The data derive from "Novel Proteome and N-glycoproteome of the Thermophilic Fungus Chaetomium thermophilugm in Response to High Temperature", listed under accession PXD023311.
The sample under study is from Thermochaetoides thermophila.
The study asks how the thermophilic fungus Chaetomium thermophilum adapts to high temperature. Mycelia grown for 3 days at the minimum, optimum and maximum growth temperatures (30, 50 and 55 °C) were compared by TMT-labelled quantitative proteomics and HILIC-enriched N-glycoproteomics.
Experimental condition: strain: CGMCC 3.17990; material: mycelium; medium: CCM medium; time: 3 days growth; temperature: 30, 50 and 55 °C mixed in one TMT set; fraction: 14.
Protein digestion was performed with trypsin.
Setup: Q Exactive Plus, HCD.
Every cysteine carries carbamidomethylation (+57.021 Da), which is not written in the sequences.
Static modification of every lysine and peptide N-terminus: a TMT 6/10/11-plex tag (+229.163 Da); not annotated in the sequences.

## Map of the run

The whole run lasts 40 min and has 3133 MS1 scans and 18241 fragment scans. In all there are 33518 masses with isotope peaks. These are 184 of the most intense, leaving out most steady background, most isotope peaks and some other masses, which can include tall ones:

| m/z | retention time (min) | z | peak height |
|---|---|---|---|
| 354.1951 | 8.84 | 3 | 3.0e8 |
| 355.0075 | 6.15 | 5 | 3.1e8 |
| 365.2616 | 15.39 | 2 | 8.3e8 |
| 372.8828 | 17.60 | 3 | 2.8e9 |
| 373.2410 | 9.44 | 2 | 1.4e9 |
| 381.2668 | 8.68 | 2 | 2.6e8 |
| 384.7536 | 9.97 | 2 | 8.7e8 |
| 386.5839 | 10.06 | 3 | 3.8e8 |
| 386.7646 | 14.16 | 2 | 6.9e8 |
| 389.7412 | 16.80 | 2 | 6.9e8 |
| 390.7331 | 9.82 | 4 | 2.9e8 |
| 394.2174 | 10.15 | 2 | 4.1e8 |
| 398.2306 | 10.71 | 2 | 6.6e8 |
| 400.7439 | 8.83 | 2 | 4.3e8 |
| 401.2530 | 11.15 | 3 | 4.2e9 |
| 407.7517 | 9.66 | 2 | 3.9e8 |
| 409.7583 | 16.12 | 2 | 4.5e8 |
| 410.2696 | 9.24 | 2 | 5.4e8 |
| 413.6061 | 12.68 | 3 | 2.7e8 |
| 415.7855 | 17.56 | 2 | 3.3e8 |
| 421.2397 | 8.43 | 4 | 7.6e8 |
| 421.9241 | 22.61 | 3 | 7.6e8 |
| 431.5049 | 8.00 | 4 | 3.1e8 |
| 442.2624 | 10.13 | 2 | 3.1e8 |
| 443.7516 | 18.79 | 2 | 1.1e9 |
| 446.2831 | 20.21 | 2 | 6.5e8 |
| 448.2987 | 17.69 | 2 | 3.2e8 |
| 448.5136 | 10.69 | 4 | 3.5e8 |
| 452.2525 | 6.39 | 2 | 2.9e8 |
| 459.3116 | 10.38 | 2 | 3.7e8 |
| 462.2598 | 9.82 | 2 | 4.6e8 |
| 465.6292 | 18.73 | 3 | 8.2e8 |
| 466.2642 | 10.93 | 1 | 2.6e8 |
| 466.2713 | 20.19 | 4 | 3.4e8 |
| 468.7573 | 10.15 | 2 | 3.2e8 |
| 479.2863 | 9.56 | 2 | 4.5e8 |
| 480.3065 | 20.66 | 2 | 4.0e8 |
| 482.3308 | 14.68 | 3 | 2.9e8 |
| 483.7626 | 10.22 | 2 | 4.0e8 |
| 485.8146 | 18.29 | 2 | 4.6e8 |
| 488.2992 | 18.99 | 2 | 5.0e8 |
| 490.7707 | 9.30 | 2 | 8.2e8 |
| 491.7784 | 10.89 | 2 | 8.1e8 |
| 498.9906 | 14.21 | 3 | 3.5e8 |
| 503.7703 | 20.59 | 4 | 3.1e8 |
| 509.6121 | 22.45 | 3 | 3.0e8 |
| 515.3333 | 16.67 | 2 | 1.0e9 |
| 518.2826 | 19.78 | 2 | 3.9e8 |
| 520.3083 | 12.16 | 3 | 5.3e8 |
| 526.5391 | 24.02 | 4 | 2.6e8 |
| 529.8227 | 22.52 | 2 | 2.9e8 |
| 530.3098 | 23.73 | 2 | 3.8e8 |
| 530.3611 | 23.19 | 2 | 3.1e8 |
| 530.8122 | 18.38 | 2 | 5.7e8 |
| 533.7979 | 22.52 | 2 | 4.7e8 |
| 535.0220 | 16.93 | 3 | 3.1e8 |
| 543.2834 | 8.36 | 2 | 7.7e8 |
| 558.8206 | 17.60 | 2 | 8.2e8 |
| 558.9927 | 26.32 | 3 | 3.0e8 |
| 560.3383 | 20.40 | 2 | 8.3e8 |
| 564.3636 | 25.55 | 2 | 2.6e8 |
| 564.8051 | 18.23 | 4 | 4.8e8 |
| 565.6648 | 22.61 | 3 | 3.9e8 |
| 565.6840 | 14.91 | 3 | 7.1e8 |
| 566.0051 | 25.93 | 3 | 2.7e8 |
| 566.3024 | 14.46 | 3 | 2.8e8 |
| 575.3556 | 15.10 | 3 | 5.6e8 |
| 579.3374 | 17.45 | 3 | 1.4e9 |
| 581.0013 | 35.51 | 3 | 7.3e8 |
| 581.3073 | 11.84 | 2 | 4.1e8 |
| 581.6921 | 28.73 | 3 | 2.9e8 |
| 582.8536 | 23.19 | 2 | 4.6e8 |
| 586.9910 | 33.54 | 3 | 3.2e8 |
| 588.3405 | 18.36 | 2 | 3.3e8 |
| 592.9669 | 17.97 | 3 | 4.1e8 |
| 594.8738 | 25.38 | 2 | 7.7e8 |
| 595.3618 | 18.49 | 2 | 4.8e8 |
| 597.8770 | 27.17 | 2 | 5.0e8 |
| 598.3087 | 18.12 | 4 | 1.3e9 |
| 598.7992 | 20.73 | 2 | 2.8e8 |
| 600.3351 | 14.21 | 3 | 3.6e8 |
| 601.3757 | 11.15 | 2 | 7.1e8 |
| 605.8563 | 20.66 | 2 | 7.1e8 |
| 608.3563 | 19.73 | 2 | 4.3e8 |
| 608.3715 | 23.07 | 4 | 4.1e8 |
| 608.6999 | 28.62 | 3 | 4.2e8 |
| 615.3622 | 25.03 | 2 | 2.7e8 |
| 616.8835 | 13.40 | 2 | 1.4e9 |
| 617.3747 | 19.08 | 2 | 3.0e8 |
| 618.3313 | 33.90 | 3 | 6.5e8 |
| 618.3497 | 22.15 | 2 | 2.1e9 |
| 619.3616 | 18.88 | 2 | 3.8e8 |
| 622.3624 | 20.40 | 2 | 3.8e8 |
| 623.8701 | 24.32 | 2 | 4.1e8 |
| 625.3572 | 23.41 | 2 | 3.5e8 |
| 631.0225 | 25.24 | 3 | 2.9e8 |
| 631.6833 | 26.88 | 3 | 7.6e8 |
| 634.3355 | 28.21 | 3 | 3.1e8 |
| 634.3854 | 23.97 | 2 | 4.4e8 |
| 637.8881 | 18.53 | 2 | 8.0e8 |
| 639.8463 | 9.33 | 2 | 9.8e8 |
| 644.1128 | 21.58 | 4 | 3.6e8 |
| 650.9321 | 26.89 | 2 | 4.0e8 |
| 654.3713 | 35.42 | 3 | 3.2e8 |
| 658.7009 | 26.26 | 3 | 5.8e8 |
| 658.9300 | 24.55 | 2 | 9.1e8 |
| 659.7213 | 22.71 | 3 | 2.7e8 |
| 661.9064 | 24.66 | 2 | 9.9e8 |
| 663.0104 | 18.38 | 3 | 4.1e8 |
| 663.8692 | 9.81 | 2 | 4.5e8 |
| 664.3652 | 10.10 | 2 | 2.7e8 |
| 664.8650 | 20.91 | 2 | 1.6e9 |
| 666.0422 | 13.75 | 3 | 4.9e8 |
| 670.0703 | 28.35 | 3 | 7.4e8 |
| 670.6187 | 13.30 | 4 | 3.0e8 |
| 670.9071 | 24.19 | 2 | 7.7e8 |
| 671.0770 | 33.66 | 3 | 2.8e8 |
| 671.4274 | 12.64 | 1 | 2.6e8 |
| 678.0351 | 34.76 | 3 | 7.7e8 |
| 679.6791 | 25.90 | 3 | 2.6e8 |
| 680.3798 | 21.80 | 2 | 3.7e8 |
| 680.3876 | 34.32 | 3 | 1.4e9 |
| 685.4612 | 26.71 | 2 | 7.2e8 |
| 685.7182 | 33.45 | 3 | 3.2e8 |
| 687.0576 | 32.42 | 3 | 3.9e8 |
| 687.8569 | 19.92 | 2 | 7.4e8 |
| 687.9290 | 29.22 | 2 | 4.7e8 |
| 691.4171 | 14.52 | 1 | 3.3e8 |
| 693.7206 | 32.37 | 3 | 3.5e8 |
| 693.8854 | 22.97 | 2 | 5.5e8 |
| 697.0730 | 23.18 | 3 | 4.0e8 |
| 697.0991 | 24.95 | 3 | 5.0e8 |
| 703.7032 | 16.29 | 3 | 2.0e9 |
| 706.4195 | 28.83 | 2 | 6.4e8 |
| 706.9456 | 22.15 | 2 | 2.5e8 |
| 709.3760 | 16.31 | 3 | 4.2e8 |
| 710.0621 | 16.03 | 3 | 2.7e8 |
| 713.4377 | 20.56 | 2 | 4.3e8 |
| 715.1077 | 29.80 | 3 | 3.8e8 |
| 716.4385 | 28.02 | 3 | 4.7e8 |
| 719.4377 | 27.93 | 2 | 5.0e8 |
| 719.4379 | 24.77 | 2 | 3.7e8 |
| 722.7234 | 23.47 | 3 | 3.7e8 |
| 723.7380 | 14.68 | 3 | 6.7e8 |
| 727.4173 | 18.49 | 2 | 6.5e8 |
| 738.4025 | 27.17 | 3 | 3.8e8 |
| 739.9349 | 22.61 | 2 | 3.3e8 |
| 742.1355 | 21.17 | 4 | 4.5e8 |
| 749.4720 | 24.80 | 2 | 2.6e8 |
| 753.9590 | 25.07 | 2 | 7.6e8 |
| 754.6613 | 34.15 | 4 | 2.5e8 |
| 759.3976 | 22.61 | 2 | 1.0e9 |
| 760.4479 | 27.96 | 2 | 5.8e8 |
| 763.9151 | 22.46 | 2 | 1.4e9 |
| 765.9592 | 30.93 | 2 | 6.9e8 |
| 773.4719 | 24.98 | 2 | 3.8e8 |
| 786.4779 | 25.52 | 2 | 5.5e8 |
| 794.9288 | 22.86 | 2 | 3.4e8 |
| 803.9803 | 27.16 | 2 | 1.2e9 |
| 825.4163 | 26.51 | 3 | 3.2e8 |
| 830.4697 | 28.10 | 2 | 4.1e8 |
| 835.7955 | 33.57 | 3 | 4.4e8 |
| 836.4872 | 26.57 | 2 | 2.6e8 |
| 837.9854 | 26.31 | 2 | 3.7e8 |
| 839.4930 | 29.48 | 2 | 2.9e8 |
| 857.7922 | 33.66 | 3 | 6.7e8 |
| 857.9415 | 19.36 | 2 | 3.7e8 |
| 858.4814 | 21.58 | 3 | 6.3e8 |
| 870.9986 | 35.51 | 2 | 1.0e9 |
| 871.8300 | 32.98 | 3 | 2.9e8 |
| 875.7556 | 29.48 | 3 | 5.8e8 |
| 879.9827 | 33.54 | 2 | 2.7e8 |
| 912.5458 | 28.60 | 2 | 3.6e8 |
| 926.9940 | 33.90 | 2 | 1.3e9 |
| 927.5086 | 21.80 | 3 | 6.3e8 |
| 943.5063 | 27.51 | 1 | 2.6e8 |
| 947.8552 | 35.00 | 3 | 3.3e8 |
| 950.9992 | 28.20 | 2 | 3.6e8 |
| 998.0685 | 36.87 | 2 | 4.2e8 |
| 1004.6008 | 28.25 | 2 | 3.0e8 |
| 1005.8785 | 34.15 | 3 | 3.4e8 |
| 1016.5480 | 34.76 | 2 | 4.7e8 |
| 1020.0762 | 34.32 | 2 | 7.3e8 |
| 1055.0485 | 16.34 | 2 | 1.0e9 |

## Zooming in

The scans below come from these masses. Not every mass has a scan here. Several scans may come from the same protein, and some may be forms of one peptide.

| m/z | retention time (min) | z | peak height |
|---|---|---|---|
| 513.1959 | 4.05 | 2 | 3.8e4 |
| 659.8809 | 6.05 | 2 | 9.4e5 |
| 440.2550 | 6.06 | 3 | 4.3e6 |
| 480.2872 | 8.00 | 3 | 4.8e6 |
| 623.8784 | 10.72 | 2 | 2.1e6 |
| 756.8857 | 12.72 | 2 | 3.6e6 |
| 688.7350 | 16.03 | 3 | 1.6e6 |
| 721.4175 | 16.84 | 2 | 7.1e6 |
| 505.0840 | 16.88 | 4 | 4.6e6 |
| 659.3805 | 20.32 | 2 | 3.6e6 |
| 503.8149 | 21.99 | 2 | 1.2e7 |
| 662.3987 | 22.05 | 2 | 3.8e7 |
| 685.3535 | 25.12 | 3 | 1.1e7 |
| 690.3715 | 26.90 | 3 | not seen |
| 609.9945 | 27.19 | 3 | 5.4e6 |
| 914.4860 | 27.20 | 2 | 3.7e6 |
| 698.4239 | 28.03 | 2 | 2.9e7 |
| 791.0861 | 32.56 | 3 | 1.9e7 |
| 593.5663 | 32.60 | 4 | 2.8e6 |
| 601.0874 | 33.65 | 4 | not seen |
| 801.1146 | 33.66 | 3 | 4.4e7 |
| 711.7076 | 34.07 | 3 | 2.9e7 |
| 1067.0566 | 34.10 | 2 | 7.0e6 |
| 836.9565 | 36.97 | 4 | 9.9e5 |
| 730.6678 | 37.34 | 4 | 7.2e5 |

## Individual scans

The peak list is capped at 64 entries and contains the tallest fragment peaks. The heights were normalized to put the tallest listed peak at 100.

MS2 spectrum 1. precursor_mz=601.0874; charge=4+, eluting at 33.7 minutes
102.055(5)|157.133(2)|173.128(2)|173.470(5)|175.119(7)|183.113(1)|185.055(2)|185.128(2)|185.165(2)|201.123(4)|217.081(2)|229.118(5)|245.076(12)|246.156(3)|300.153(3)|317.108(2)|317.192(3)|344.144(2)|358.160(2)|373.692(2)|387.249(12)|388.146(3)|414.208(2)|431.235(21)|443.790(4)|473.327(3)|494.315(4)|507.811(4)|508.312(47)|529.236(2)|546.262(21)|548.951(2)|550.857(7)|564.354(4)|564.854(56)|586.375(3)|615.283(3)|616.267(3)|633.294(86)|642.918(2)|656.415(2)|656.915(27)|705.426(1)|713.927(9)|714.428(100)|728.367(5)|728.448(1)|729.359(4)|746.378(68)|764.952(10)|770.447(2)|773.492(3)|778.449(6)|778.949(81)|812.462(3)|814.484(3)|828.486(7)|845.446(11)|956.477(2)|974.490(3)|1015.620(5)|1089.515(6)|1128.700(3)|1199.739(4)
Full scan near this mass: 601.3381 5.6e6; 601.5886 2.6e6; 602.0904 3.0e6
What it could be:
#1 KADLEIAIDEVLSDNAAR, probability 99%
Protein: Uncharacterized protein (CTHT_0062310, G0SE39, Chaetomium thermophilum)
Labelled peaks:
ion	m/z
imm E	102.055
int(IA-CO)	157.133
int(LS-CO)	173.128
y1+	175.119
int(LS-H2O)	183.113
int(IA)	185.128
int(LS)	201.123
int(DE-CO)	217.081
int(DL)	229.118
int(DE)	245.076
y2+	246.156
int(ADL)	300.153
int(SDN)	317.108
y3+	317.192
int(DEV)	344.144
int(DLE)	358.160
y7++	373.692
b3++	387.249
int(SDNA)	388.146
y4-NH3+	414.208
y4+	431.235
b4++	443.790
b5++	508.312
y5-NH3+	529.236
y5+	546.262
b6++	564.854
y6-H2O+	615.283
y6-NH3+	616.267
y6+	633.294
b8++	656.915
b9-H2O++	705.426
b9++	714.428
y7-H2O+	728.367
y7+	746.378
b3+	773.492
b10++	778.949
b11++	828.486
y8+	845.446
y9-H2O+	956.477
y9+	974.490
b5+	1015.620
y10+	1089.515
b6+	1128.700
b7+	1199.739

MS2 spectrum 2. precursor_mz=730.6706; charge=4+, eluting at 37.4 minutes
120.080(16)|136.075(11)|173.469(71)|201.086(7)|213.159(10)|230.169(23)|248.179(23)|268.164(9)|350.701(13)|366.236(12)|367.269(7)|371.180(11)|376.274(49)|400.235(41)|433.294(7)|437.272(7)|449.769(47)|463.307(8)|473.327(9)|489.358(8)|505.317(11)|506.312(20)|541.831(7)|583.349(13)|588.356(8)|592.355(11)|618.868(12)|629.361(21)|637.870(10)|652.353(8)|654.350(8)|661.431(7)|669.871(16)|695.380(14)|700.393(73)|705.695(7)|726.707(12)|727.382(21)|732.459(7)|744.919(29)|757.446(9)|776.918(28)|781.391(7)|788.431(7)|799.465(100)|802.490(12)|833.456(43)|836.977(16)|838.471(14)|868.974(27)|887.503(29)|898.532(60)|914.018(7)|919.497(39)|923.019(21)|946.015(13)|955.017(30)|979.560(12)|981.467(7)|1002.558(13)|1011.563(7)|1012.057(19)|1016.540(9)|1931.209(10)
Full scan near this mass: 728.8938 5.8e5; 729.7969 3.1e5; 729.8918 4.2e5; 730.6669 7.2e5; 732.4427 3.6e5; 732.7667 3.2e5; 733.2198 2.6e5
What it could be:
#1 WAAAAVVLATALVDKEAEM(ox)EK, probability 90%
Protein: Uncharacterized protein (CTHT_0016770, G0S2C7, Chaetomium thermophilum)
Labelled peaks:
ion	m/z
int(EA)	201.086
int(VL)	213.159
whole tag	230.169
y1+	376.274
y2+	505.317
y3-CH4SO+	588.356
b4+	629.361
y7-CH4SO++	637.870
y3+	652.353
y7++	669.871
y8-CH4SO++	695.380
b5+	700.393
y8++	727.382
y9-CH4SO++	744.919
y9++	776.918
y4+	781.391
y5-CH4SO+	788.431
b6+	799.465
y10++	833.456
y11-CH4SO++	836.977
y11++	868.974
y12-CH4SO++	887.503
b7+	898.532
y12++	919.497
y13-CH4SO++	923.019
y13-H2O++	946.015
y13++	955.017
y14-CH4SO++	979.560
y6+	981.467
y14-H2O++	1002.558
y14++	1011.563

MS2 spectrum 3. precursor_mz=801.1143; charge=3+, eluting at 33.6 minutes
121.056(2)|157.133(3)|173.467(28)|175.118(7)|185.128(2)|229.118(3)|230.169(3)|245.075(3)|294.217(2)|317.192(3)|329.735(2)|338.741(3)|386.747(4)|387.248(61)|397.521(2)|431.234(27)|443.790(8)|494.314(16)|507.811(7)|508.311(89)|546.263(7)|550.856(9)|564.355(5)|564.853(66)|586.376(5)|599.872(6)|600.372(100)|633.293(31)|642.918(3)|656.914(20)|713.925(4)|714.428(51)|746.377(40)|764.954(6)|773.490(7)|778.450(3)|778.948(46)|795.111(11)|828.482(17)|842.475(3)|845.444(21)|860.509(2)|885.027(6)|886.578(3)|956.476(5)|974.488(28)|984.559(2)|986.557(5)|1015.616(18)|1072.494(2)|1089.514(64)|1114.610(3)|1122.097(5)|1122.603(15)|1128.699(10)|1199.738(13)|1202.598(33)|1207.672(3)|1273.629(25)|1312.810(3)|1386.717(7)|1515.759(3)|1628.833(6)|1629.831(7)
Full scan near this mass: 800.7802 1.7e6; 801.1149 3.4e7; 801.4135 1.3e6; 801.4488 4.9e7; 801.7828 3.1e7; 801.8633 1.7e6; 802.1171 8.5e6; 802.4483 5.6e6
Same neutral mass as scan 1, in a different charge state and at about the same time. The peaks in common include scan 1's y3+, y4+, y5+, y6+, y7+, y8+, y9+ and y10+.
What it could be:
#1 KADLEIAIDEVLSDNAAR, probability 99%
Protein: Uncharacterized protein (CTHT_0062310, G0SE39, Chaetomium thermophilum)
Labelled peaks:
ion	m/z
int(IA-CO)	157.133
y1+	175.118
int(IA)	185.128
int(DL)	229.118
whole tag	230.169
int(DE)	245.075
b1++	294.217
y3+	317.192
b2++	329.735
b3++	387.248
y4+	431.234
b4++	443.790
b5++	508.311
y5+	546.263
b6++	564.853
b7++	600.372
y6+	633.293
b8++	656.914
b9++	714.428
y7+	746.377
b3+	773.490
b10++	778.948
precursor-H2O+++	795.111
b11++	828.482
y8+	845.444
b12++	885.027
b4+	886.578
y9-H2O+	956.476
y9+	974.488
b5+	1015.616
y10-NH3+	1072.494
y10+	1089.514
b6+	1128.699
b7+	1199.738
y11+	1202.598
y12+	1273.629
b8+	1312.810
y13+	1386.717
y14+	1515.759
y15+	1628.833
y15+ isotope	1629.831

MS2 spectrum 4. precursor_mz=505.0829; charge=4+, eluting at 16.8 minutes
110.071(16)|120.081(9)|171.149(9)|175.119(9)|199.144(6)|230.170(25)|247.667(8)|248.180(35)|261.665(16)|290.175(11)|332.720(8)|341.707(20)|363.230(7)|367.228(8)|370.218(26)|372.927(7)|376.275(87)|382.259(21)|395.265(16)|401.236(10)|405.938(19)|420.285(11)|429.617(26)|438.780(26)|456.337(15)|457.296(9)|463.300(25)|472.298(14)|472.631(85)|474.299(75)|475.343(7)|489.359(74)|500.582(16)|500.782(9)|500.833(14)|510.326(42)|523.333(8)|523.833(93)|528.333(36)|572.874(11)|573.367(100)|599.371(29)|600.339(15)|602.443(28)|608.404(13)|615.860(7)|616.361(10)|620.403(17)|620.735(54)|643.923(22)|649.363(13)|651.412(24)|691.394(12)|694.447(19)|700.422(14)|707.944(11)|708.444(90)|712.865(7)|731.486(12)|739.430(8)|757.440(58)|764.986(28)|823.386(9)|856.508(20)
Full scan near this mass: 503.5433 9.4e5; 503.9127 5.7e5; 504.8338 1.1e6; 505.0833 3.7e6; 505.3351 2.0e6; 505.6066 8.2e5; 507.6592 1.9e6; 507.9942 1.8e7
What it could be:
#1 KKAEAAELLK, probability 75%
Protein: Uncharacterized protein (CTHT_0051220, G0SDB8, Chaetomium thermophilum), if the peptide is right
Labelled peaks:
ion	m/z
whole tag	230.170
y1+	376.275
b4+++	382.259
b5+++	405.938
b6+++	429.617
b7+++	472.631
y2+	489.359
precursor-H2O++++	500.582
precursor-NH3++++	500.833
b8+++	510.326
y3+	602.443
b5++	608.404
b6++	643.923
b7++	708.444
y4+	731.486
b8++	764.986

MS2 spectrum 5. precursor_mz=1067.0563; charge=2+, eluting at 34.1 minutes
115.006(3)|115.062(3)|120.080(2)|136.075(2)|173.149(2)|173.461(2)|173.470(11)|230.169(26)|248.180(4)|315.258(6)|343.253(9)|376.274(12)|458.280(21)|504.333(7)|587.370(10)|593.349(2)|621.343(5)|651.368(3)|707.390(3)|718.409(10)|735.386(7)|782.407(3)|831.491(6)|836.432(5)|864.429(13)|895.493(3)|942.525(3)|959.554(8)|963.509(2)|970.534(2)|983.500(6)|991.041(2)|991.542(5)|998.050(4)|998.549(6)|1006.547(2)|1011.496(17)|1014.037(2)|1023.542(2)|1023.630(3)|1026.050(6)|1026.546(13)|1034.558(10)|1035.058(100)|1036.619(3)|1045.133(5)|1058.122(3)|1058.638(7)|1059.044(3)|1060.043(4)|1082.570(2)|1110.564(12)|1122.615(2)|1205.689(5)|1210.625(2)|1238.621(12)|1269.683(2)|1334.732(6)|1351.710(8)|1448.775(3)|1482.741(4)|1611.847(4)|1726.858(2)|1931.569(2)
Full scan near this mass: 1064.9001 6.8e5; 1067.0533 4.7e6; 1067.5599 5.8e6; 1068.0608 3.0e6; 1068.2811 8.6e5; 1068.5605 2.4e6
What it could be:
#1 IDYNEFVQLMM(ox)QK, probability 99%
Protein: Calmodulin (CTHT_0067840, G0SGW8, Chaetomium thermophilum)
Labelled peaks:
ion	m/z
imm F	120.080
imm Y	136.075
whole tag	230.169
a1+	315.258
b1+	343.253
y1+	376.274
b2+	458.280
y2+	504.333
y3-CH4SO+	587.370
a3+	593.349
b3+	621.343
y3+	651.368
a4+	707.390
y4-CH4SO+	718.409
b4+	735.386
y4+	782.407
y5-CH4SO+	831.491
a5+	836.432
b5+	864.429
y5+	895.493
y6-CH4SO+	959.554
a6+	983.500
b6+	1011.496
y6+	1023.542
precursor-CH4SO++	1035.058
a7+	1082.570
b7+	1110.564
y7+	1122.615
y8-CH4SO+	1205.689
a8+	1210.625
b8+	1238.621
y8+	1269.683
y9-CH4SO+	1334.732
b9+	1351.710
y10-CH4SO+	1448.775
b10+	1482.741
y12-CH4SO+	1726.858

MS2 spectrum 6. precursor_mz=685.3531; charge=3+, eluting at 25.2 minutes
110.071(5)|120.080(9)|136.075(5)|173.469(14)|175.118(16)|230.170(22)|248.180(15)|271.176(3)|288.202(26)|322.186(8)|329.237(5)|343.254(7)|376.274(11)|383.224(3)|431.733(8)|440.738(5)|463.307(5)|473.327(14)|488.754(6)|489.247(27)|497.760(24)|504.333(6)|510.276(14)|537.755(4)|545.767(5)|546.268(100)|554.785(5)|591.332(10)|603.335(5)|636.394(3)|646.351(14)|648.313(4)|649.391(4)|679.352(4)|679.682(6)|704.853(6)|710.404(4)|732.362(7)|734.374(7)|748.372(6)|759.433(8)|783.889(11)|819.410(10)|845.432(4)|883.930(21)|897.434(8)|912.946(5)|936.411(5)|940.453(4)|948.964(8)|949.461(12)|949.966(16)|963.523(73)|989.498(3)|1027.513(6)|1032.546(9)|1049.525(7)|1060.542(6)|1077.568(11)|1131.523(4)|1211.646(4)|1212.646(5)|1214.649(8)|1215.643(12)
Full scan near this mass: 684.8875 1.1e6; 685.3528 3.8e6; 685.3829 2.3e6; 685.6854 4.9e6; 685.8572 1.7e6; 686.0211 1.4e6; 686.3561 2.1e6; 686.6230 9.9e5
What it could be:
#1 VFDRDN(deam)NGFISAAELR, probability 55%
#2 VFDRDNN(deam)GFISAAELR, probability 40%
Too few site-determining ions to place the modification firmly.
Protein: Calmodulin (CTHT_0067840, G0SGW8, Chaetomium thermophilum)
Labelled peaks under the best match:
ion	m/z
imm F	120.080
y1+	175.118
whole tag	230.170
y2-NH3+	271.176
y2+	288.202
b1+	329.237
b5++	431.733
b6++	489.247
b7-NH3++	537.755
b7++	546.268
b3+	591.332
y6+	646.351
b9++	648.313
precursor-H2O+++	679.352
precursor-NH3+++	679.682
b10++	704.853
y13++	732.362
b11++	748.372
y7+	759.433
b12++	783.889
b13++	819.410
b5-NH3+	845.432
b14++	883.930
y9+	963.523
y10-NH3+	1060.542
y10+	1077.568
b8-NH3+	1131.523

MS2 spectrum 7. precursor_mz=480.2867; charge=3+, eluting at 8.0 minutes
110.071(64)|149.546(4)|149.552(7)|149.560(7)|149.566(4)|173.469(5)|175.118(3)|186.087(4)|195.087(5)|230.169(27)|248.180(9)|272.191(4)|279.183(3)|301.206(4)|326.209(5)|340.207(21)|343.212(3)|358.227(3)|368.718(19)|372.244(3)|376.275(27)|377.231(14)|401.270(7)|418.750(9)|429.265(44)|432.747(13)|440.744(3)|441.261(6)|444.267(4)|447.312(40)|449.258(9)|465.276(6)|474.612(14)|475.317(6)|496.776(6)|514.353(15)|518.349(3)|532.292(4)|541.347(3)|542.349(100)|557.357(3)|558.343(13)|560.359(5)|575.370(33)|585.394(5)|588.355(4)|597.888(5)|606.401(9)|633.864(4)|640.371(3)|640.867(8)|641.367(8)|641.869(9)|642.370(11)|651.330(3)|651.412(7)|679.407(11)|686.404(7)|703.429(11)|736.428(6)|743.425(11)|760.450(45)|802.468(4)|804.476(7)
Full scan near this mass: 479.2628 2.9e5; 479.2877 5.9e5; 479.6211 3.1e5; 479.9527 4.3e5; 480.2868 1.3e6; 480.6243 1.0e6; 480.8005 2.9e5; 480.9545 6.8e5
What it could be:
#1 AGALHGQQAK, probability 99%
Protein: EngB-type G domain-containing protein (CTHT_0043600, G0S8V9, Chaetomium thermophilum)
Labelled peaks:
ion	m/z
imm H	110.071
int(GQ)	186.087
int(HG)	195.087
whole tag	230.169
b1+	301.206
b5++	340.207
b2+	358.227
b6++	368.718
y1+	376.275
a3+	401.270
b3+	429.265
b7++	432.747
y6-NH3++	440.744
y2+	447.312
y6++	449.258
precursor-NH3+++	474.612
b8++	496.776
a4+	514.353
b9++	532.292
b4+	542.349
y3-H2O+	557.357
y3-NH3+	558.343
y3+	575.370
a5+	651.412
b5+	679.407
y4-NH3+	686.404
y4+	703.429
b6+	736.428
y5-NH3+	743.425
y5+	760.450

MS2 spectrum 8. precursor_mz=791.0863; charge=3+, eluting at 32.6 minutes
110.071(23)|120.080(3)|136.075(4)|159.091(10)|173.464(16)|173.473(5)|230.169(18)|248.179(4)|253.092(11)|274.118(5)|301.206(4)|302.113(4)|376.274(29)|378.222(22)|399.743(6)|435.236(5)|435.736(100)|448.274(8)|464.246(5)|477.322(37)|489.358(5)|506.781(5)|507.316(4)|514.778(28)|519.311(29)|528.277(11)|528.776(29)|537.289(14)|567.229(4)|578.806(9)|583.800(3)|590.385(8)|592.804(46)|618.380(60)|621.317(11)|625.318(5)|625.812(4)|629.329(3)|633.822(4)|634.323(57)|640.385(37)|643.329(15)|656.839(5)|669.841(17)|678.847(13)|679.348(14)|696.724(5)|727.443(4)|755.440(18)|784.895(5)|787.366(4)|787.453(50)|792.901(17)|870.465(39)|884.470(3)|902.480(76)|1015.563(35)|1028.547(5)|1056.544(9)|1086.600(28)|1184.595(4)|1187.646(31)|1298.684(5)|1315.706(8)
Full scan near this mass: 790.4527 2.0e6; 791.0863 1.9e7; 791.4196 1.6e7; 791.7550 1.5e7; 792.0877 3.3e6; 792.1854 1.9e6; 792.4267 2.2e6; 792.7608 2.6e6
What it could be:
#1 AFAVHDWQTAIDFYTK, probability 99%
Protein: Serine/threonine-protein phosphatase (CTHT_0028160, G0S7H5, Chaetomium thermophilum)
Labelled peaks:
ion	m/z
imm H	110.071
imm F	120.080
imm Y	136.075
imm W	159.091
whole tag	230.169
int(HD)	253.092
int(DW-CO)	274.118
b1+	301.206
int(DW)	302.113
y1+	376.274
b5++	378.222
b6++	435.736
b2+	448.274
y2+	477.322
b3+	519.311
b7++	528.776
int(HDWQ)	567.229
b8-H2O++	583.800
a4+	590.385
b8++	592.804
b4+	618.380
b9-H2O++	634.323
y3+	640.385
b9++	643.329
b10-H2O++	669.841
b10++	678.847
b10++ isotope	679.348
a5+	727.443
b5+	755.440
y4+	787.453
b12++	792.901
b6+	870.465
y5-H2O+	884.470
y5+	902.480
y6+	1015.563
a7+	1028.547
b7+	1056.544
y7+	1086.600
b8+	1184.595
y8+	1187.646
y9-NH3+	1298.684
y9+	1315.706

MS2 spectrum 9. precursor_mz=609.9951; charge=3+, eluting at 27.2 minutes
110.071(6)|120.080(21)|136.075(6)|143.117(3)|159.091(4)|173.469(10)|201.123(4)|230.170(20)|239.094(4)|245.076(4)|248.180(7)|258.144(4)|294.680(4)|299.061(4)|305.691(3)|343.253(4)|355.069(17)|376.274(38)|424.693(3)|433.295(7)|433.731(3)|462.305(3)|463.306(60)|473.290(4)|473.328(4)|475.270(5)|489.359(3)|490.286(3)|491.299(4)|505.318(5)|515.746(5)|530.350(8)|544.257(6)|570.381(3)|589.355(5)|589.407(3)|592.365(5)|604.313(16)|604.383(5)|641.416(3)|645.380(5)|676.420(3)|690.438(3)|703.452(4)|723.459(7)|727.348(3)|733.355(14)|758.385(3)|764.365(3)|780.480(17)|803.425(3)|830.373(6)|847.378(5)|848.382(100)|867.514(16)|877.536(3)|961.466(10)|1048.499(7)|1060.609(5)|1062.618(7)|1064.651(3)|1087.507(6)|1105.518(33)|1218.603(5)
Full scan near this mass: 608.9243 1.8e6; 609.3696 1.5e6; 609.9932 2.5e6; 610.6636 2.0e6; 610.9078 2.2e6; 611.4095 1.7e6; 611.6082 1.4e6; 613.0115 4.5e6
What it could be:
#1 GTSEEDISGLFSK, probability 99%
Protein: U4/U6 snRNA-associated-splicing factor PRP24 (CTHT_0047040, G0S9S9, Chaetomium thermophilum)
Labelled peaks:
ion	m/z
imm F	120.080
int(IS)	201.123
whole tag	230.170
int(ED)	245.076
int(ISG)	258.144
y3++	305.691
y1+	376.274
y2+	463.306
b3+	475.270
y3-H2O+	592.365
b4+	604.313
y4+	723.459
b5+	733.355
y5+	780.480
b6-H2O+	830.373
b6+	848.382
y6+	867.514
b7+	961.466
b8+	1048.499
b9-H2O+	1087.507
b9+	1105.518
b10+	1218.603

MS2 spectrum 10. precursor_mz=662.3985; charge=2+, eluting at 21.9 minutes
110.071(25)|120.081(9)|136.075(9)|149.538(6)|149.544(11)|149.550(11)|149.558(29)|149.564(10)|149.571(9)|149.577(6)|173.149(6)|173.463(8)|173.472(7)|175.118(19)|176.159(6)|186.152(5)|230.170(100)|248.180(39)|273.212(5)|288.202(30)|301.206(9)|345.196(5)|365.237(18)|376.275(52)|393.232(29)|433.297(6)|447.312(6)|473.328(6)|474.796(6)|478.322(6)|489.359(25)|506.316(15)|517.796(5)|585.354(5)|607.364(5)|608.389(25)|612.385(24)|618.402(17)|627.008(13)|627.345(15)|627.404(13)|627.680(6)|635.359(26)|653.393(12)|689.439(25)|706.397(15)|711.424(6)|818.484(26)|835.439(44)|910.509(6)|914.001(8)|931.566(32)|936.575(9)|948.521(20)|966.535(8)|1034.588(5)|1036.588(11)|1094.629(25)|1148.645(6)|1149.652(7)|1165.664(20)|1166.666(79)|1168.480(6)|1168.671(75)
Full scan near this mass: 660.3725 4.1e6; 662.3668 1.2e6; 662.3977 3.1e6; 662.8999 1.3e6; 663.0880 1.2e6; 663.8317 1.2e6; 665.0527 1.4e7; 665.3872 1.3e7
What it could be:
#1 YIEAELK, probability 90%
Protein: Pre-mRNA splicing protein (CTHT_0010060, G0S0H7, Chaetomium thermophilum)
Labelled peaks:
ion	m/z
imm Y	136.075
whole tag	230.170
a1+	365.237
y1+	376.275
b1+	393.232
a2+	478.322
y2+	489.359
b2+	506.316
a3+	607.364
y3+	618.402
b3+	635.359
precursor-H2O++	653.393
y4+	689.439
b4+	706.397
y5+	818.484
b5+	835.439
y6+	931.566
b6+	948.521

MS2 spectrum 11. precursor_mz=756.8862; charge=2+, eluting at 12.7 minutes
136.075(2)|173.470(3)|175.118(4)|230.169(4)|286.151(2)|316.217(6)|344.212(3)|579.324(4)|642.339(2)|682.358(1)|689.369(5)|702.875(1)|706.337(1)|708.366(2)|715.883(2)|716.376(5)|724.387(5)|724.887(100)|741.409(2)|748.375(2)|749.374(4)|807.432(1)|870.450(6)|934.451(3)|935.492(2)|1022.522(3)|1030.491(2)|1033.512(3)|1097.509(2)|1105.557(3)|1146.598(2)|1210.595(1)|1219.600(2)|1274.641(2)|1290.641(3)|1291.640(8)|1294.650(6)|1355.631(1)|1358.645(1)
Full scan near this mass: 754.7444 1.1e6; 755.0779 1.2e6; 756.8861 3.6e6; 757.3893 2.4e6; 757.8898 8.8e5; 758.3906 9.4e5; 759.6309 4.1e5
What it could be:
#1 NM(ox)SQVEYIQR, probability 99%
Protein: EDC4-like protein pdc1 beta-propeller domain-containing protein (CTHT_0007720, G0RYS4, Chaetomium thermophilum)
Labelled peaks:
ion	m/z
imm Y	136.075
y1+	175.118
whole tag	230.169
y2-NH3+	286.151
a1+	316.217
b1+	344.212
y4+	579.324
b4-CH4SO+	642.339
b4+	706.337
y5+	708.366
precursor-CH4SO++	724.887
b5-CH4SO+	741.409
precursor-NH3++	748.375
y6+	807.432
b6-CH4SO+	870.450
b6+	934.451
y7+	935.492
y8+	1022.522
b7-CH4SO+	1033.512
b7+	1097.509
y9-CH4SO+	1105.557
b8-CH4SO+	1146.598
b8+	1210.595

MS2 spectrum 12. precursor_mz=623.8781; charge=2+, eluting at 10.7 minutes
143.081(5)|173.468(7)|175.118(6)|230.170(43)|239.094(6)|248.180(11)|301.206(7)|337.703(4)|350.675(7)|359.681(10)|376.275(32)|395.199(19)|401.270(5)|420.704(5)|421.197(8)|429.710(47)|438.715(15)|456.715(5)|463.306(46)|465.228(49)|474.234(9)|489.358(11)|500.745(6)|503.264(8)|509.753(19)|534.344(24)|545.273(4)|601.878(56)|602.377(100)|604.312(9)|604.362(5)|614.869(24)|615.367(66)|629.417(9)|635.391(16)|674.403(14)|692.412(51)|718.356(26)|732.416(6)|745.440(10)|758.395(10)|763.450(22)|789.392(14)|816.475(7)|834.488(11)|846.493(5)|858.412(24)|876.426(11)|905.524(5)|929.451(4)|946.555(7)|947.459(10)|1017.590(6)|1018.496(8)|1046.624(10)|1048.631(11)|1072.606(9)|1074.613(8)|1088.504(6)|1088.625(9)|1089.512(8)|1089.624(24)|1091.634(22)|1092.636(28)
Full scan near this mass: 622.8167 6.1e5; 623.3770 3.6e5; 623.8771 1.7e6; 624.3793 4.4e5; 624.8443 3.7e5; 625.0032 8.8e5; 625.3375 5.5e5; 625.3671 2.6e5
What it could be:
#1 ATLQNNK, probability 90%
Protein: EDC4-like protein pdc1 beta-propeller domain-containing protein (CTHT_0007720, G0RYS4, Chaetomium thermophilum)
Labelled peaks:
ion	m/z
whole tag	230.170
b1+	301.206
y1+	376.275
y3+	604.362
precursor-H2O++	614.869
precursor-NH3++	615.367
y4+	732.416
y6+	946.555

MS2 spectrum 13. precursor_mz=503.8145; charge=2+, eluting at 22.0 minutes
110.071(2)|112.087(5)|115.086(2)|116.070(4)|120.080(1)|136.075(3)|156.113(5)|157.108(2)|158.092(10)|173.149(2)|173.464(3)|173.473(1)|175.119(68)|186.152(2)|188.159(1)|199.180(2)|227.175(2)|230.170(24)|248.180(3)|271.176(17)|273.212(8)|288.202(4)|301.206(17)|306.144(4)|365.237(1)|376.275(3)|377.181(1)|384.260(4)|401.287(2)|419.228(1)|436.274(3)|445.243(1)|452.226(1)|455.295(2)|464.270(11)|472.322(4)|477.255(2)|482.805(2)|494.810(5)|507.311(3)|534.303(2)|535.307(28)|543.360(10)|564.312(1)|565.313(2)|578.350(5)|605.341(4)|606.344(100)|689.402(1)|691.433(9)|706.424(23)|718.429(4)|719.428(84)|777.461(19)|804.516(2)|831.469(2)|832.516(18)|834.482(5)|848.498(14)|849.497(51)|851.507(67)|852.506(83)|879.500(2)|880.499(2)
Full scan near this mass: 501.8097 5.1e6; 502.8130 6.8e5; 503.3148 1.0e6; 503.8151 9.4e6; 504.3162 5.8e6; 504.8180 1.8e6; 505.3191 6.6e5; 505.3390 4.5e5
What it could be:
#1 AYAALLR, probability 60%
#2 AYAAILR, probability 35%
The I/L forms fit the peaks equally well.
Protein: Serine/threonine-protein phosphatase (CTHT_0028160, G0S7H5, Chaetomium thermophilum)
Labelled peaks under the best match:
ion	m/z
imm R-NH3	112.087
imm Y	136.075
y1-H2O+	157.108
y1-NH3+	158.092
y1+	175.119
int(LL-CO)	199.180
int(LL)	227.175
whole tag	230.170
y2-NH3+	271.176
a1+	273.212
y2+	288.202
b1+	301.206
int(YAA)	306.144
y3-NH3+	384.260
y3+	401.287
int(YAAL)	419.228
a2+	436.274
y4-NH3+	455.295
b2+	464.270
y4+	472.322
precursor-H2O++	494.810
a3+	507.311
b3+	535.307
y5+	543.360
a4+	578.350
b4+	606.344
y6-NH3+	689.402
a5+	691.433
y6+	706.424
b5+	719.428
a6+	804.516
b6+	832.516

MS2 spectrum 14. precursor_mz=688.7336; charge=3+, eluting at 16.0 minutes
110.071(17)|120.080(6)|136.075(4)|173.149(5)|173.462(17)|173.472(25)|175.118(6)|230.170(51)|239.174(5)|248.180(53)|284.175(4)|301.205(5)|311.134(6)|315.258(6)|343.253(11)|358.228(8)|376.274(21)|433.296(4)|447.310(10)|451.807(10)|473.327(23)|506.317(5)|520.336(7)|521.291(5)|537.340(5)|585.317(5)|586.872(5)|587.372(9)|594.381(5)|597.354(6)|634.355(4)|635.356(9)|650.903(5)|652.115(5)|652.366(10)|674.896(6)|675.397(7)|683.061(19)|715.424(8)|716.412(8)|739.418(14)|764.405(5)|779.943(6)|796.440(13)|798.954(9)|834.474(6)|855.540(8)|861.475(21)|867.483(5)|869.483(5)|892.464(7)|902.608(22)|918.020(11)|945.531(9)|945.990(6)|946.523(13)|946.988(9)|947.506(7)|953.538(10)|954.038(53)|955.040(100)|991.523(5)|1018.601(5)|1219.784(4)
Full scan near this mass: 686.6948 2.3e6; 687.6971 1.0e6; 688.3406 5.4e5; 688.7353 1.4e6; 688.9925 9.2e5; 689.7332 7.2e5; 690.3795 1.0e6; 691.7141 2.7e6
What it could be:
#1 LYEEQVKENPK, probability 99%
Protein: Pre-mRNA splicing protein (CTHT_0010060, G0S0H7, Chaetomium thermophilum)
Labelled peaks:
ion	m/z
imm Y	136.075
whole tag	230.170
a1+	315.258
b1+	343.253
y1+	376.274
y2+	473.327
b2+	506.317
y5++	537.340
y6++	586.872
y3+	587.372
b3+	635.356
y7++	650.903
b7++	674.896
b7++ isotope	675.397
precursor-NH3+++	683.061
y8++	715.424
y4+	716.412
b8++	739.418
b4+	764.405
y9++	779.943
b9++	796.440
y10++	861.475
b5+	892.464
b6+	991.523

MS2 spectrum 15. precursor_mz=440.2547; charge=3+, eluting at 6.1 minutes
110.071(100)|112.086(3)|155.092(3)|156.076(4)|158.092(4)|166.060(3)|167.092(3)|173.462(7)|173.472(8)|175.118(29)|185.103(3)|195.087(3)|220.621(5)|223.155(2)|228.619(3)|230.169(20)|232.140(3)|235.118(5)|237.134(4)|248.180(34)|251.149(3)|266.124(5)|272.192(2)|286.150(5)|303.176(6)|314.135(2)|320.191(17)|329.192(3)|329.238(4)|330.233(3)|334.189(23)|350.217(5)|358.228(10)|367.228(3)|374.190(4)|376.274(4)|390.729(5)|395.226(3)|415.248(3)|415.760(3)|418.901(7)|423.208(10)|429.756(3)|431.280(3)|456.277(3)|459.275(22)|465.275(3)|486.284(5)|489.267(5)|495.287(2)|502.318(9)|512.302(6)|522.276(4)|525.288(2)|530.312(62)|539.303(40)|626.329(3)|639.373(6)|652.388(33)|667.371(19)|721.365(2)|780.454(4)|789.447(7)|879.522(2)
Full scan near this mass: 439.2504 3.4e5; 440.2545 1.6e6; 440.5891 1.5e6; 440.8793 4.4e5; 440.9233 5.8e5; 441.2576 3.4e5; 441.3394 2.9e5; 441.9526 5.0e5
What it could be:
#1 QTAHLVHQR, probability 99%
Protein: EDC4-like protein pdc1 beta-propeller domain-containing protein (CTHT_0007720, G0RYS4, Chaetomium thermophilum)
Labelled peaks:
ion	m/z
imm H	110.071
imm R-NH3	112.086
y1-NH3+	158.092
y1+	175.118
y3++	220.621
int(HL-CO)	223.155
whole tag	230.169
int(VH)	237.134
int(HL)	251.149
int(HQ)	266.124
y2-NH3+	286.150
y2+	303.176
a1+	330.233
b4++	334.189
int(HLV)	350.217
b1+	358.228
b5++	390.729
y6++	395.226
y3-NH3+	423.208
a2+	431.280
b2+	459.275
a3+	502.318
b3-H2O+	512.302
y4-NH3+	522.276
b3+	530.312
y4+	539.303
a4+	639.373
y5+	652.388
b4+	667.371
b5+	780.454
y6+	789.447
b6+	879.522

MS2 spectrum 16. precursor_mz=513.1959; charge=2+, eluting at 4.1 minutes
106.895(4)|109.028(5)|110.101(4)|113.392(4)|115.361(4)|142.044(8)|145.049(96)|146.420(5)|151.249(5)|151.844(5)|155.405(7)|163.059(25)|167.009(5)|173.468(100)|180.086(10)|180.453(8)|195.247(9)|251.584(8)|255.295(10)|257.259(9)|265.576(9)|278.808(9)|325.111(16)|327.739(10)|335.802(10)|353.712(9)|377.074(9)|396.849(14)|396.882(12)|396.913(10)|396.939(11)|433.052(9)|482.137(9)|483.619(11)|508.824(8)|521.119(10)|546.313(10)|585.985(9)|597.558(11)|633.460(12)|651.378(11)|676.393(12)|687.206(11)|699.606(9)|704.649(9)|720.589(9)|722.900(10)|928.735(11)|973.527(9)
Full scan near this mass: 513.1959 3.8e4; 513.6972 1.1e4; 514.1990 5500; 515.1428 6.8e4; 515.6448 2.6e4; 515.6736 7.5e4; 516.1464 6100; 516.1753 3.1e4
What it could be: none found

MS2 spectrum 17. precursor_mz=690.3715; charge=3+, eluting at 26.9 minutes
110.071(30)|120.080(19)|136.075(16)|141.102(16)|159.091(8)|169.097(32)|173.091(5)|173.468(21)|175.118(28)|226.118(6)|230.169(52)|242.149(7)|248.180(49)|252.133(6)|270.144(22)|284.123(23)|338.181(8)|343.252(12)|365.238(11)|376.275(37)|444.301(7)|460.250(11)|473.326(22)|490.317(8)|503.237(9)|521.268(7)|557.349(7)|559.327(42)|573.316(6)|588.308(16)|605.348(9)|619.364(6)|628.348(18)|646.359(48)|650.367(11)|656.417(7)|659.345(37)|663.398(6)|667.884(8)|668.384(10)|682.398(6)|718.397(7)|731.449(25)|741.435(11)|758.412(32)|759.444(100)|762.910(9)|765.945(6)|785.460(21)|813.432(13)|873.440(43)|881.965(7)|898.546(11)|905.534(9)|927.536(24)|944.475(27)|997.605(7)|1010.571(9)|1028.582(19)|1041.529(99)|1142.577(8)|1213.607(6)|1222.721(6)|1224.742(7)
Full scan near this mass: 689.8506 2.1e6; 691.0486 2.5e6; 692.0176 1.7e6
What it could be:
#1 LTN(deam)SLPATPADVAQAVDR, probability 99%
Protein: Uncharacterized protein (CTHT_0062310, G0SE39, Chaetomium thermophilum)
Labelled peaks:
ion	m/z
int(PA-CO)	141.102
int(PA)	169.097
int(AT)	173.091
y1+	175.118
whole tag	230.169
int(PAT-H2O)	252.133
int(PAT)	270.144
int(PAD)	284.123
b1+	343.252
b2+	444.301
y4+	460.250
y10++	521.268
b3+	559.327
y5+	588.308
b4-H2O+	628.348
b4+	646.359
y6+	659.345
a5+	731.449
b5-H2O+	741.435
y7+	758.412
b5+	759.444
y8+	873.440
b7+	927.536
y9+	944.475
b8-H2O+	1010.571
b8+	1028.582
y10+	1041.529
y11+	1142.577
y12+	1213.607

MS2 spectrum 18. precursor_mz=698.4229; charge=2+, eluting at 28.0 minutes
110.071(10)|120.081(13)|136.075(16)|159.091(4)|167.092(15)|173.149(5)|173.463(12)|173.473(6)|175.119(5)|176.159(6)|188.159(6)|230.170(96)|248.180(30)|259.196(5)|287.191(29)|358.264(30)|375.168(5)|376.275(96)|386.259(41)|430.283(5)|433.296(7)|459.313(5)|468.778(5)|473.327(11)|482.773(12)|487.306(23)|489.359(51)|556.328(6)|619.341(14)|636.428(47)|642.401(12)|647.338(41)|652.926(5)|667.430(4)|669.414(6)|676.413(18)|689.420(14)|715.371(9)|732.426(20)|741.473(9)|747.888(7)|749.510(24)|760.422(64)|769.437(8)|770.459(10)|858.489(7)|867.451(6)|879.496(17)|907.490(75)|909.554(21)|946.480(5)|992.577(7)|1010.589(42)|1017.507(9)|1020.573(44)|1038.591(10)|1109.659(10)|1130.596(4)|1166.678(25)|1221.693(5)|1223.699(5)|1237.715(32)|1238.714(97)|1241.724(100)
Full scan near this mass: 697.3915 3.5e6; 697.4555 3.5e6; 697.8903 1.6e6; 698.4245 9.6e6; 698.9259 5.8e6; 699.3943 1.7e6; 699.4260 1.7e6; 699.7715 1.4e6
What it could be:
#1 GVTCLFIK, probability 99%
Protein: EDC4-like protein pdc1 beta-propeller domain-containing protein (CTHT_0007720, G0RYS4, Chaetomium thermophilum)
Labelled peaks:
ion	m/z
imm F	120.081
whole tag	230.170
a1+	259.196
b1+	287.191
a2+	358.264
int(TCL)	375.168
y1+	376.275
b2+	386.259
a3+	459.313
b3+	487.306
y2+	489.359
a4+	619.341
y3+	636.428
b4+	647.338
precursor-H2O++	689.420
a5+	732.426
y4+	749.510
b5+	760.422
a6+	879.496
b6+	907.490
y6-H2O+	992.577
y6+	1010.589
b7+	1020.573
y7+	1109.659

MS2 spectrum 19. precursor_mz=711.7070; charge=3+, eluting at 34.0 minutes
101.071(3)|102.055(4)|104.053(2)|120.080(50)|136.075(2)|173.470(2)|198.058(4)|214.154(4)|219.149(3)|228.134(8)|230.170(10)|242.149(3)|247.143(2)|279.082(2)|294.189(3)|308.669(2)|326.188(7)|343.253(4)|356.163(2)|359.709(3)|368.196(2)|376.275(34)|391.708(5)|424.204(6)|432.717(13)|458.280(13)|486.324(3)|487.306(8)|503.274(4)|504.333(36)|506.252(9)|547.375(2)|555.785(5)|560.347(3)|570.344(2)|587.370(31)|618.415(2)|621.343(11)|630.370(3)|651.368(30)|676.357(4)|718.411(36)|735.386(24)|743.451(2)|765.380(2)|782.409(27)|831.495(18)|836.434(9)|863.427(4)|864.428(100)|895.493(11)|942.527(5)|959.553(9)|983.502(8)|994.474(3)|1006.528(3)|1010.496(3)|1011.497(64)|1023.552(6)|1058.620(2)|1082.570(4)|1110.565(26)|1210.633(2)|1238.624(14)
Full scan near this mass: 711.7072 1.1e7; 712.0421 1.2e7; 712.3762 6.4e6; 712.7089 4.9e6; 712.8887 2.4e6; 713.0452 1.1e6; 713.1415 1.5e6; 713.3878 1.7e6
The same neutral mass as scan 5, in a different charge state and at about the same time. Recurring here: scan 5's b7+, b8+, y1+, y2+, y3+, y4+, y5+ and y6+.
What it could be:
#1 IDYNEFVQLMM(ox)QK, probability 99%
Protein: Calmodulin (CTHT_0067840, G0SGW8, Chaetomium thermophilum)
Labelled peaks:
ion	m/z
imm Q	101.071
imm E	102.055
imm M	104.053
imm F	120.080
imm Y	136.075
int(QL-CO)	214.154
int(FV-CO)	219.149
int(VQ)	228.134
whole tag	230.170
int(QL)	242.149
int(FV)	247.143
int(MM(ox))	279.082
y3-CH4SO++	294.189
y3++	326.188
b1+	343.253
y4-CH4SO++	359.709
y1+	376.275
y4++	391.708
b2+	458.280
y2-H2O+	486.324
y2-NH3+	487.306
y2+	504.333
y3-CH4SO+	587.370
b3+	621.343
y3+	651.368
y4-CH4SO+	718.411
b4+	735.386
y4-NH3+	765.380
y4+	782.409
y5-CH4SO+	831.495
a5+	836.434
b5+	864.428
y5+	895.493
y6-CH4SO+	959.553
a6+	983.502
b6-NH3+	994.474
y6-NH3+	1006.528
b6+	1011.497
y6+	1023.552
y7-CH4SO+	1058.620
a7+	1082.570
b7+	1110.565
a8+	1210.633
b8+	1238.624

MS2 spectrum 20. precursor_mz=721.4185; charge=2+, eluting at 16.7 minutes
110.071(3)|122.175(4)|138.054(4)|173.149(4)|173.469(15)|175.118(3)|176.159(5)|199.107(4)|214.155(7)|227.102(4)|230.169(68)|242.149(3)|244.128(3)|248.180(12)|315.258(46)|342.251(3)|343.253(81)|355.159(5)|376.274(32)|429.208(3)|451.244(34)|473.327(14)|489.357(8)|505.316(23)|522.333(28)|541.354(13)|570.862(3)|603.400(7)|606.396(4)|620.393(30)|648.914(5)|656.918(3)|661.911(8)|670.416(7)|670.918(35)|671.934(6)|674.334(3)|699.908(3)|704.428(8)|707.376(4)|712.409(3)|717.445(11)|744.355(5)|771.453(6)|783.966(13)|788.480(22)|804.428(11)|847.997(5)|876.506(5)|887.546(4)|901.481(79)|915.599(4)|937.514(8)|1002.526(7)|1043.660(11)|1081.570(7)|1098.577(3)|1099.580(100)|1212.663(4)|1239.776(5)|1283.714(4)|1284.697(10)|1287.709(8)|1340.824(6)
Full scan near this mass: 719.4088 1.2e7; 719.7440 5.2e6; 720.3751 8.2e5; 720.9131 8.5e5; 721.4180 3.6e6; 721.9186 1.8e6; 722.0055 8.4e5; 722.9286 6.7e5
What it could be:
#1 IPTPPSDEK, probability 99%
Protein: EDC4-like protein pdc1 beta-propeller domain-containing protein (CTHT_0007720, G0RYS4, Chaetomium thermophilum)
Labelled peaks:
ion	m/z
int(PT)	199.107
whole tag	230.169
a1+	315.258
b1+	343.253
y1+	376.274
y6++	451.244
y2+	505.316
b3+	541.354
b4-H2O+	620.393
y4+	707.376
precursor-H2O++	712.409
b5-H2O+	717.445
y5+	804.428
y6+	901.481
b7+	937.514
y7+	1002.526
y8-H2O+	1081.570
y8+	1099.580

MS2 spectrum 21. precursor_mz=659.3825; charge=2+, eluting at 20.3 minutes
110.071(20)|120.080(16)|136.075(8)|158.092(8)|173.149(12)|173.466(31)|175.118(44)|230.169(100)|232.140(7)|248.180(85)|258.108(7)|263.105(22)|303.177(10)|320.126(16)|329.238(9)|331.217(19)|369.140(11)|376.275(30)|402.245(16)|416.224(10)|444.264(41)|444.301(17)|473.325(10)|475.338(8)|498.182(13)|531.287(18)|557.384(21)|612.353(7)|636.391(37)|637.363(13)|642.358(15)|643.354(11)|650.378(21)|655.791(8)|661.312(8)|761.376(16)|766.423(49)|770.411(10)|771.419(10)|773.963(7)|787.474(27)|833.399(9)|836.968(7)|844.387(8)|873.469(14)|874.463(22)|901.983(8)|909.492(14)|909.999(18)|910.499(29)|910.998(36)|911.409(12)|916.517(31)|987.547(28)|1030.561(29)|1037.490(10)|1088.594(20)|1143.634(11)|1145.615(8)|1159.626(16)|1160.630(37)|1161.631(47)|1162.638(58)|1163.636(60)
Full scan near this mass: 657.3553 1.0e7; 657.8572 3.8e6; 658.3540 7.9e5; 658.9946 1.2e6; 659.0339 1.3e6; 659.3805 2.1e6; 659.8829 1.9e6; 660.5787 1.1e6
What it could be:
#1 TLLTEENLR, probability 99%
Protein: Uncharacterized protein (CTHT_0039820, G0S8P0, Chaetomium thermophilum)
Labelled peaks:
ion	m/z
y1-NH3+	158.092
y1+	175.118
whole tag	230.169
b1+	331.217
y3+	402.245
b2+	444.301
y4+	531.287
b3+	557.384
precursor-H2O++	650.378
y6+	761.376
b5+	787.474
y7+	874.463
b6+	916.517
y8+	987.547
b7+	1030.561
b8+	1143.634

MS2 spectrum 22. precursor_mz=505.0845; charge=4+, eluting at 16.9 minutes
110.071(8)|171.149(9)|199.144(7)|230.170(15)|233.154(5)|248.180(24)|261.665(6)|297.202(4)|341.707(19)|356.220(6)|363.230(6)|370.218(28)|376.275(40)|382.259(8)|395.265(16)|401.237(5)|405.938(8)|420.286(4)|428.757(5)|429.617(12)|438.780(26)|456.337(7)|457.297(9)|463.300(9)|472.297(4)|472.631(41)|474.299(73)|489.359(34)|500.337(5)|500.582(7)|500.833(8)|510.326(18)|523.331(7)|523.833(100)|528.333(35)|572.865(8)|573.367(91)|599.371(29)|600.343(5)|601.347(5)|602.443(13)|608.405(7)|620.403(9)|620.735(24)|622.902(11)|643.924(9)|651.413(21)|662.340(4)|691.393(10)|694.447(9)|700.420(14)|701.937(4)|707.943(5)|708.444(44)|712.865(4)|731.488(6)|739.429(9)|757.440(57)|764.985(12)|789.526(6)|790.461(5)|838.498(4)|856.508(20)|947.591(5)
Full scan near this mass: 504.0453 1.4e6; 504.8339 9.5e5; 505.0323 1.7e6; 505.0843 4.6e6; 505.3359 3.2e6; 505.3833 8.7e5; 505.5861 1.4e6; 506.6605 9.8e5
What it could be:
#1 KKAEAAELLK, probability 80%
Protein: Uncharacterized protein (CTHT_0051220, G0SDB8, Chaetomium thermophilum), if the peptide is right
Labelled peaks:
ion	m/z
whole tag	230.170
y1+	376.275
b4+++	382.259
b5+++	405.938
b6+++	429.617
b7+++	472.631
y2+	489.359
precursor-H2O++++	500.582
precursor-NH3++++	500.833
b8+++	510.326
y3+	602.443
b5++	608.405
b6++	643.924
b7++	708.444
y4+	731.488
b8++	764.985

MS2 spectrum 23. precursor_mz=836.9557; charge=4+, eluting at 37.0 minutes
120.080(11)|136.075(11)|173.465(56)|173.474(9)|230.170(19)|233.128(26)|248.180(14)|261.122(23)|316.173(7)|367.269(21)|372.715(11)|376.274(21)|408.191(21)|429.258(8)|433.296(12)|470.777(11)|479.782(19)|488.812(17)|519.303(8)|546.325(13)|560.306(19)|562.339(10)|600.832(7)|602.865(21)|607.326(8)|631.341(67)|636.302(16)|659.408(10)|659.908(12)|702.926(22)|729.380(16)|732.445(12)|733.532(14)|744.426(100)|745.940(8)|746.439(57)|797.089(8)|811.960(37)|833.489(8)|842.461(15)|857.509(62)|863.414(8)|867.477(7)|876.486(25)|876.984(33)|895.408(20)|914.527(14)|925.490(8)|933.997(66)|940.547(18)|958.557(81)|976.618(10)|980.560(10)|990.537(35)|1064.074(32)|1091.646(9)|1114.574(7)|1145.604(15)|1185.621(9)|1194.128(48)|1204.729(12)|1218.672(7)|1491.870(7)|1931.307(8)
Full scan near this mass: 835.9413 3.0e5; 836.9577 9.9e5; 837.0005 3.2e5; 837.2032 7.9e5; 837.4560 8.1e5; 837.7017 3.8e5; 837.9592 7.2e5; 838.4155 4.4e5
What it could be:
#1 ACVALLTPYFLDEMSSILDQDKK, probability 99%
Protein: FACT complex subunit (CTHT_0052370, G0SDN1, Chaetomium thermophilum)
Labelled peaks:
ion	m/z
imm F	120.080
imm Y	136.075
whole tag	230.170
int(PY-CO)	233.128
int(PY)	261.122
y2++	367.269
y1+	376.274
int(PYF)	408.191
y4++	488.812
y5++	546.325
b3+	560.306
y6++	602.865
b4+	631.341
int(PYFLD)	636.302
y7++	659.408
y7++ isotope	659.908
y8++	702.926
y2+	733.532
b5+	744.426
y9++	746.439
y10++	811.960
b6+	857.509
y11-H2O++	867.477
y11++	876.486
y11++ isotope	876.984
y12-NH3++	925.490
y12++	933.997
b7-H2O+	940.547
b7+	958.557
y4+	976.618
y13++	990.537
y14++	1064.074
y5+	1091.646
y15++	1145.604
y16-NH3++	1185.621
y16++	1194.128
y6+	1204.729
b9+	1218.672
y9+	1491.870

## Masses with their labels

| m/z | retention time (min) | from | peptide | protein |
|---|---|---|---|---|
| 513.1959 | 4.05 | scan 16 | unlabelled | - |
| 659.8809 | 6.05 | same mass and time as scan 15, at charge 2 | QTAHLVHQR | EDC4-like protein pdc1 beta-propeller domain-containing protein (G0RYS4) |
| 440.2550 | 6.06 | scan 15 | QTAHLVHQR | EDC4-like protein pdc1 beta-propeller domain-containing protein (G0RYS4) |
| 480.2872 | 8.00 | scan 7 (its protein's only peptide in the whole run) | AGALHGQQAK | EngB-type G domain-containing protein (G0S8V9) (rests on one peptide) |
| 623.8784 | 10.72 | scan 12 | ATLQNNK | EDC4-like protein pdc1 beta-propeller domain-containing protein (G0RYS4) |
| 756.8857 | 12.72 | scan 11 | NM(ox)SQVEYIQR | EDC4-like protein pdc1 beta-propeller domain-containing protein (G0RYS4) |
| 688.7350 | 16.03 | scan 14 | LYEEQVKENPK | Pre-mRNA splicing protein (G0S0H7) |
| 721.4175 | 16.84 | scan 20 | IPTPPSDEK | EDC4-like protein pdc1 beta-propeller domain-containing protein (G0RYS4) |
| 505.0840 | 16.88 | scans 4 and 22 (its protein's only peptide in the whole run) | KKAEAAELLK (uncertain) | Uncharacterized protein (G0SDB8), if the peptide is right (rests on one peptide) |
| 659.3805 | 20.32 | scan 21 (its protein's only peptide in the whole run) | TLLTEENLR | Uncharacterized protein (G0S8P0) (rests on one peptide) |
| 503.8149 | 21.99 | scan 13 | AYAALLR (I or L uncertain) | Serine/threonine-protein phosphatase (G0S7H5) |
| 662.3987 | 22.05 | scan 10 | YIEAELK | Pre-mRNA splicing protein (G0S0H7) |
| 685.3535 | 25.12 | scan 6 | VFDRDN(deam)NGFISAAELR (site uncertain) | Calmodulin (G0SGW8) |
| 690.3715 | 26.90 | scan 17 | LTN(deam)SLPATPADVAQAVDR | Uncharacterized protein (G0SE39) |
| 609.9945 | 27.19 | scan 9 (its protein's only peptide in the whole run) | GTSEEDISGLFSK | U4/U6 snRNA-associated-splicing factor PRP24 (G0S9S9) (rests on one peptide) |
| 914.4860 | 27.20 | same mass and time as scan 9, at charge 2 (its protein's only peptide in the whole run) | GTSEEDISGLFSK | U4/U6 snRNA-associated-splicing factor PRP24 (G0S9S9) (rests on one peptide) |
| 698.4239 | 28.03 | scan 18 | GVTCLFIK | EDC4-like protein pdc1 beta-propeller domain-containing protein (G0RYS4) |
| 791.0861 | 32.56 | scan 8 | AFAVHDWQTAIDFYTK | Serine/threonine-protein phosphatase (G0S7H5) |
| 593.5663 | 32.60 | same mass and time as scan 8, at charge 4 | AFAVHDWQTAIDFYTK | Serine/threonine-protein phosphatase (G0S7H5) |
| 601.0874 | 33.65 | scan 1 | KADLEIAIDEVLSDNAAR | Uncharacterized protein (G0SE39) |
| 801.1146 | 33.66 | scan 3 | KADLEIAIDEVLSDNAAR | Uncharacterized protein (G0SE39) |
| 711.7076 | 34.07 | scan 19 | IDYNEFVQLMM(ox)QK | Calmodulin (G0SGW8) |
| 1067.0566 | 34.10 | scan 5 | IDYNEFVQLMM(ox)QK | Calmodulin (G0SGW8) |
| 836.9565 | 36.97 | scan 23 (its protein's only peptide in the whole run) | ACVALLTPYFLDEMSSILDQDKK | FACT complex subunit (G0SDN1) (rests on one peptide) |
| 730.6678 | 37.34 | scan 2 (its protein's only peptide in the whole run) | WAAAAVVLATALVDKEAEM(ox)EK | Uncharacterized protein (G0S2C7) (rests on one peptide) |

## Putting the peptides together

- Scans 1, 3 and 17: 2 peptides of Uncharacterized protein (CTHT_0062310, G0SE39, Chaetomium thermophilum). These scans cover residues 31-48 and 142-159 of its 401 residues.
- Scans 5, 6 and 19: 2 peptides of Calmodulin (CTHT_0067840, G0SGW8, Chaetomium thermophilum). These scans cover residues 92-107 and 137-149 of its 149 residues.
- Scans 8 and 13: 2 peptides of Serine/threonine-protein phosphatase (CTHT_0028160, G0S7H5, Chaetomium thermophilum). These scans cover residues 168-183 and 235-241 of its 628 residues.
- Scans 10 and 14: 2 peptides of Pre-mRNA splicing protein (CTHT_0010060, G0S0H7, Chaetomium thermophilum). These scans cover residues 112-118 and 313-323 of its 687 residues.
- Scans 11, 12, 15, 18 and 20: 5 peptides of EDC4-like protein pdc1 beta-propeller domain-containing protein (CTHT_0007720, G0RYS4, Chaetomium thermophilum). These scans cover residues 894-903, 964-971, 1041-1049, 1120-1126 and 1331-1339 of its 1659 residues.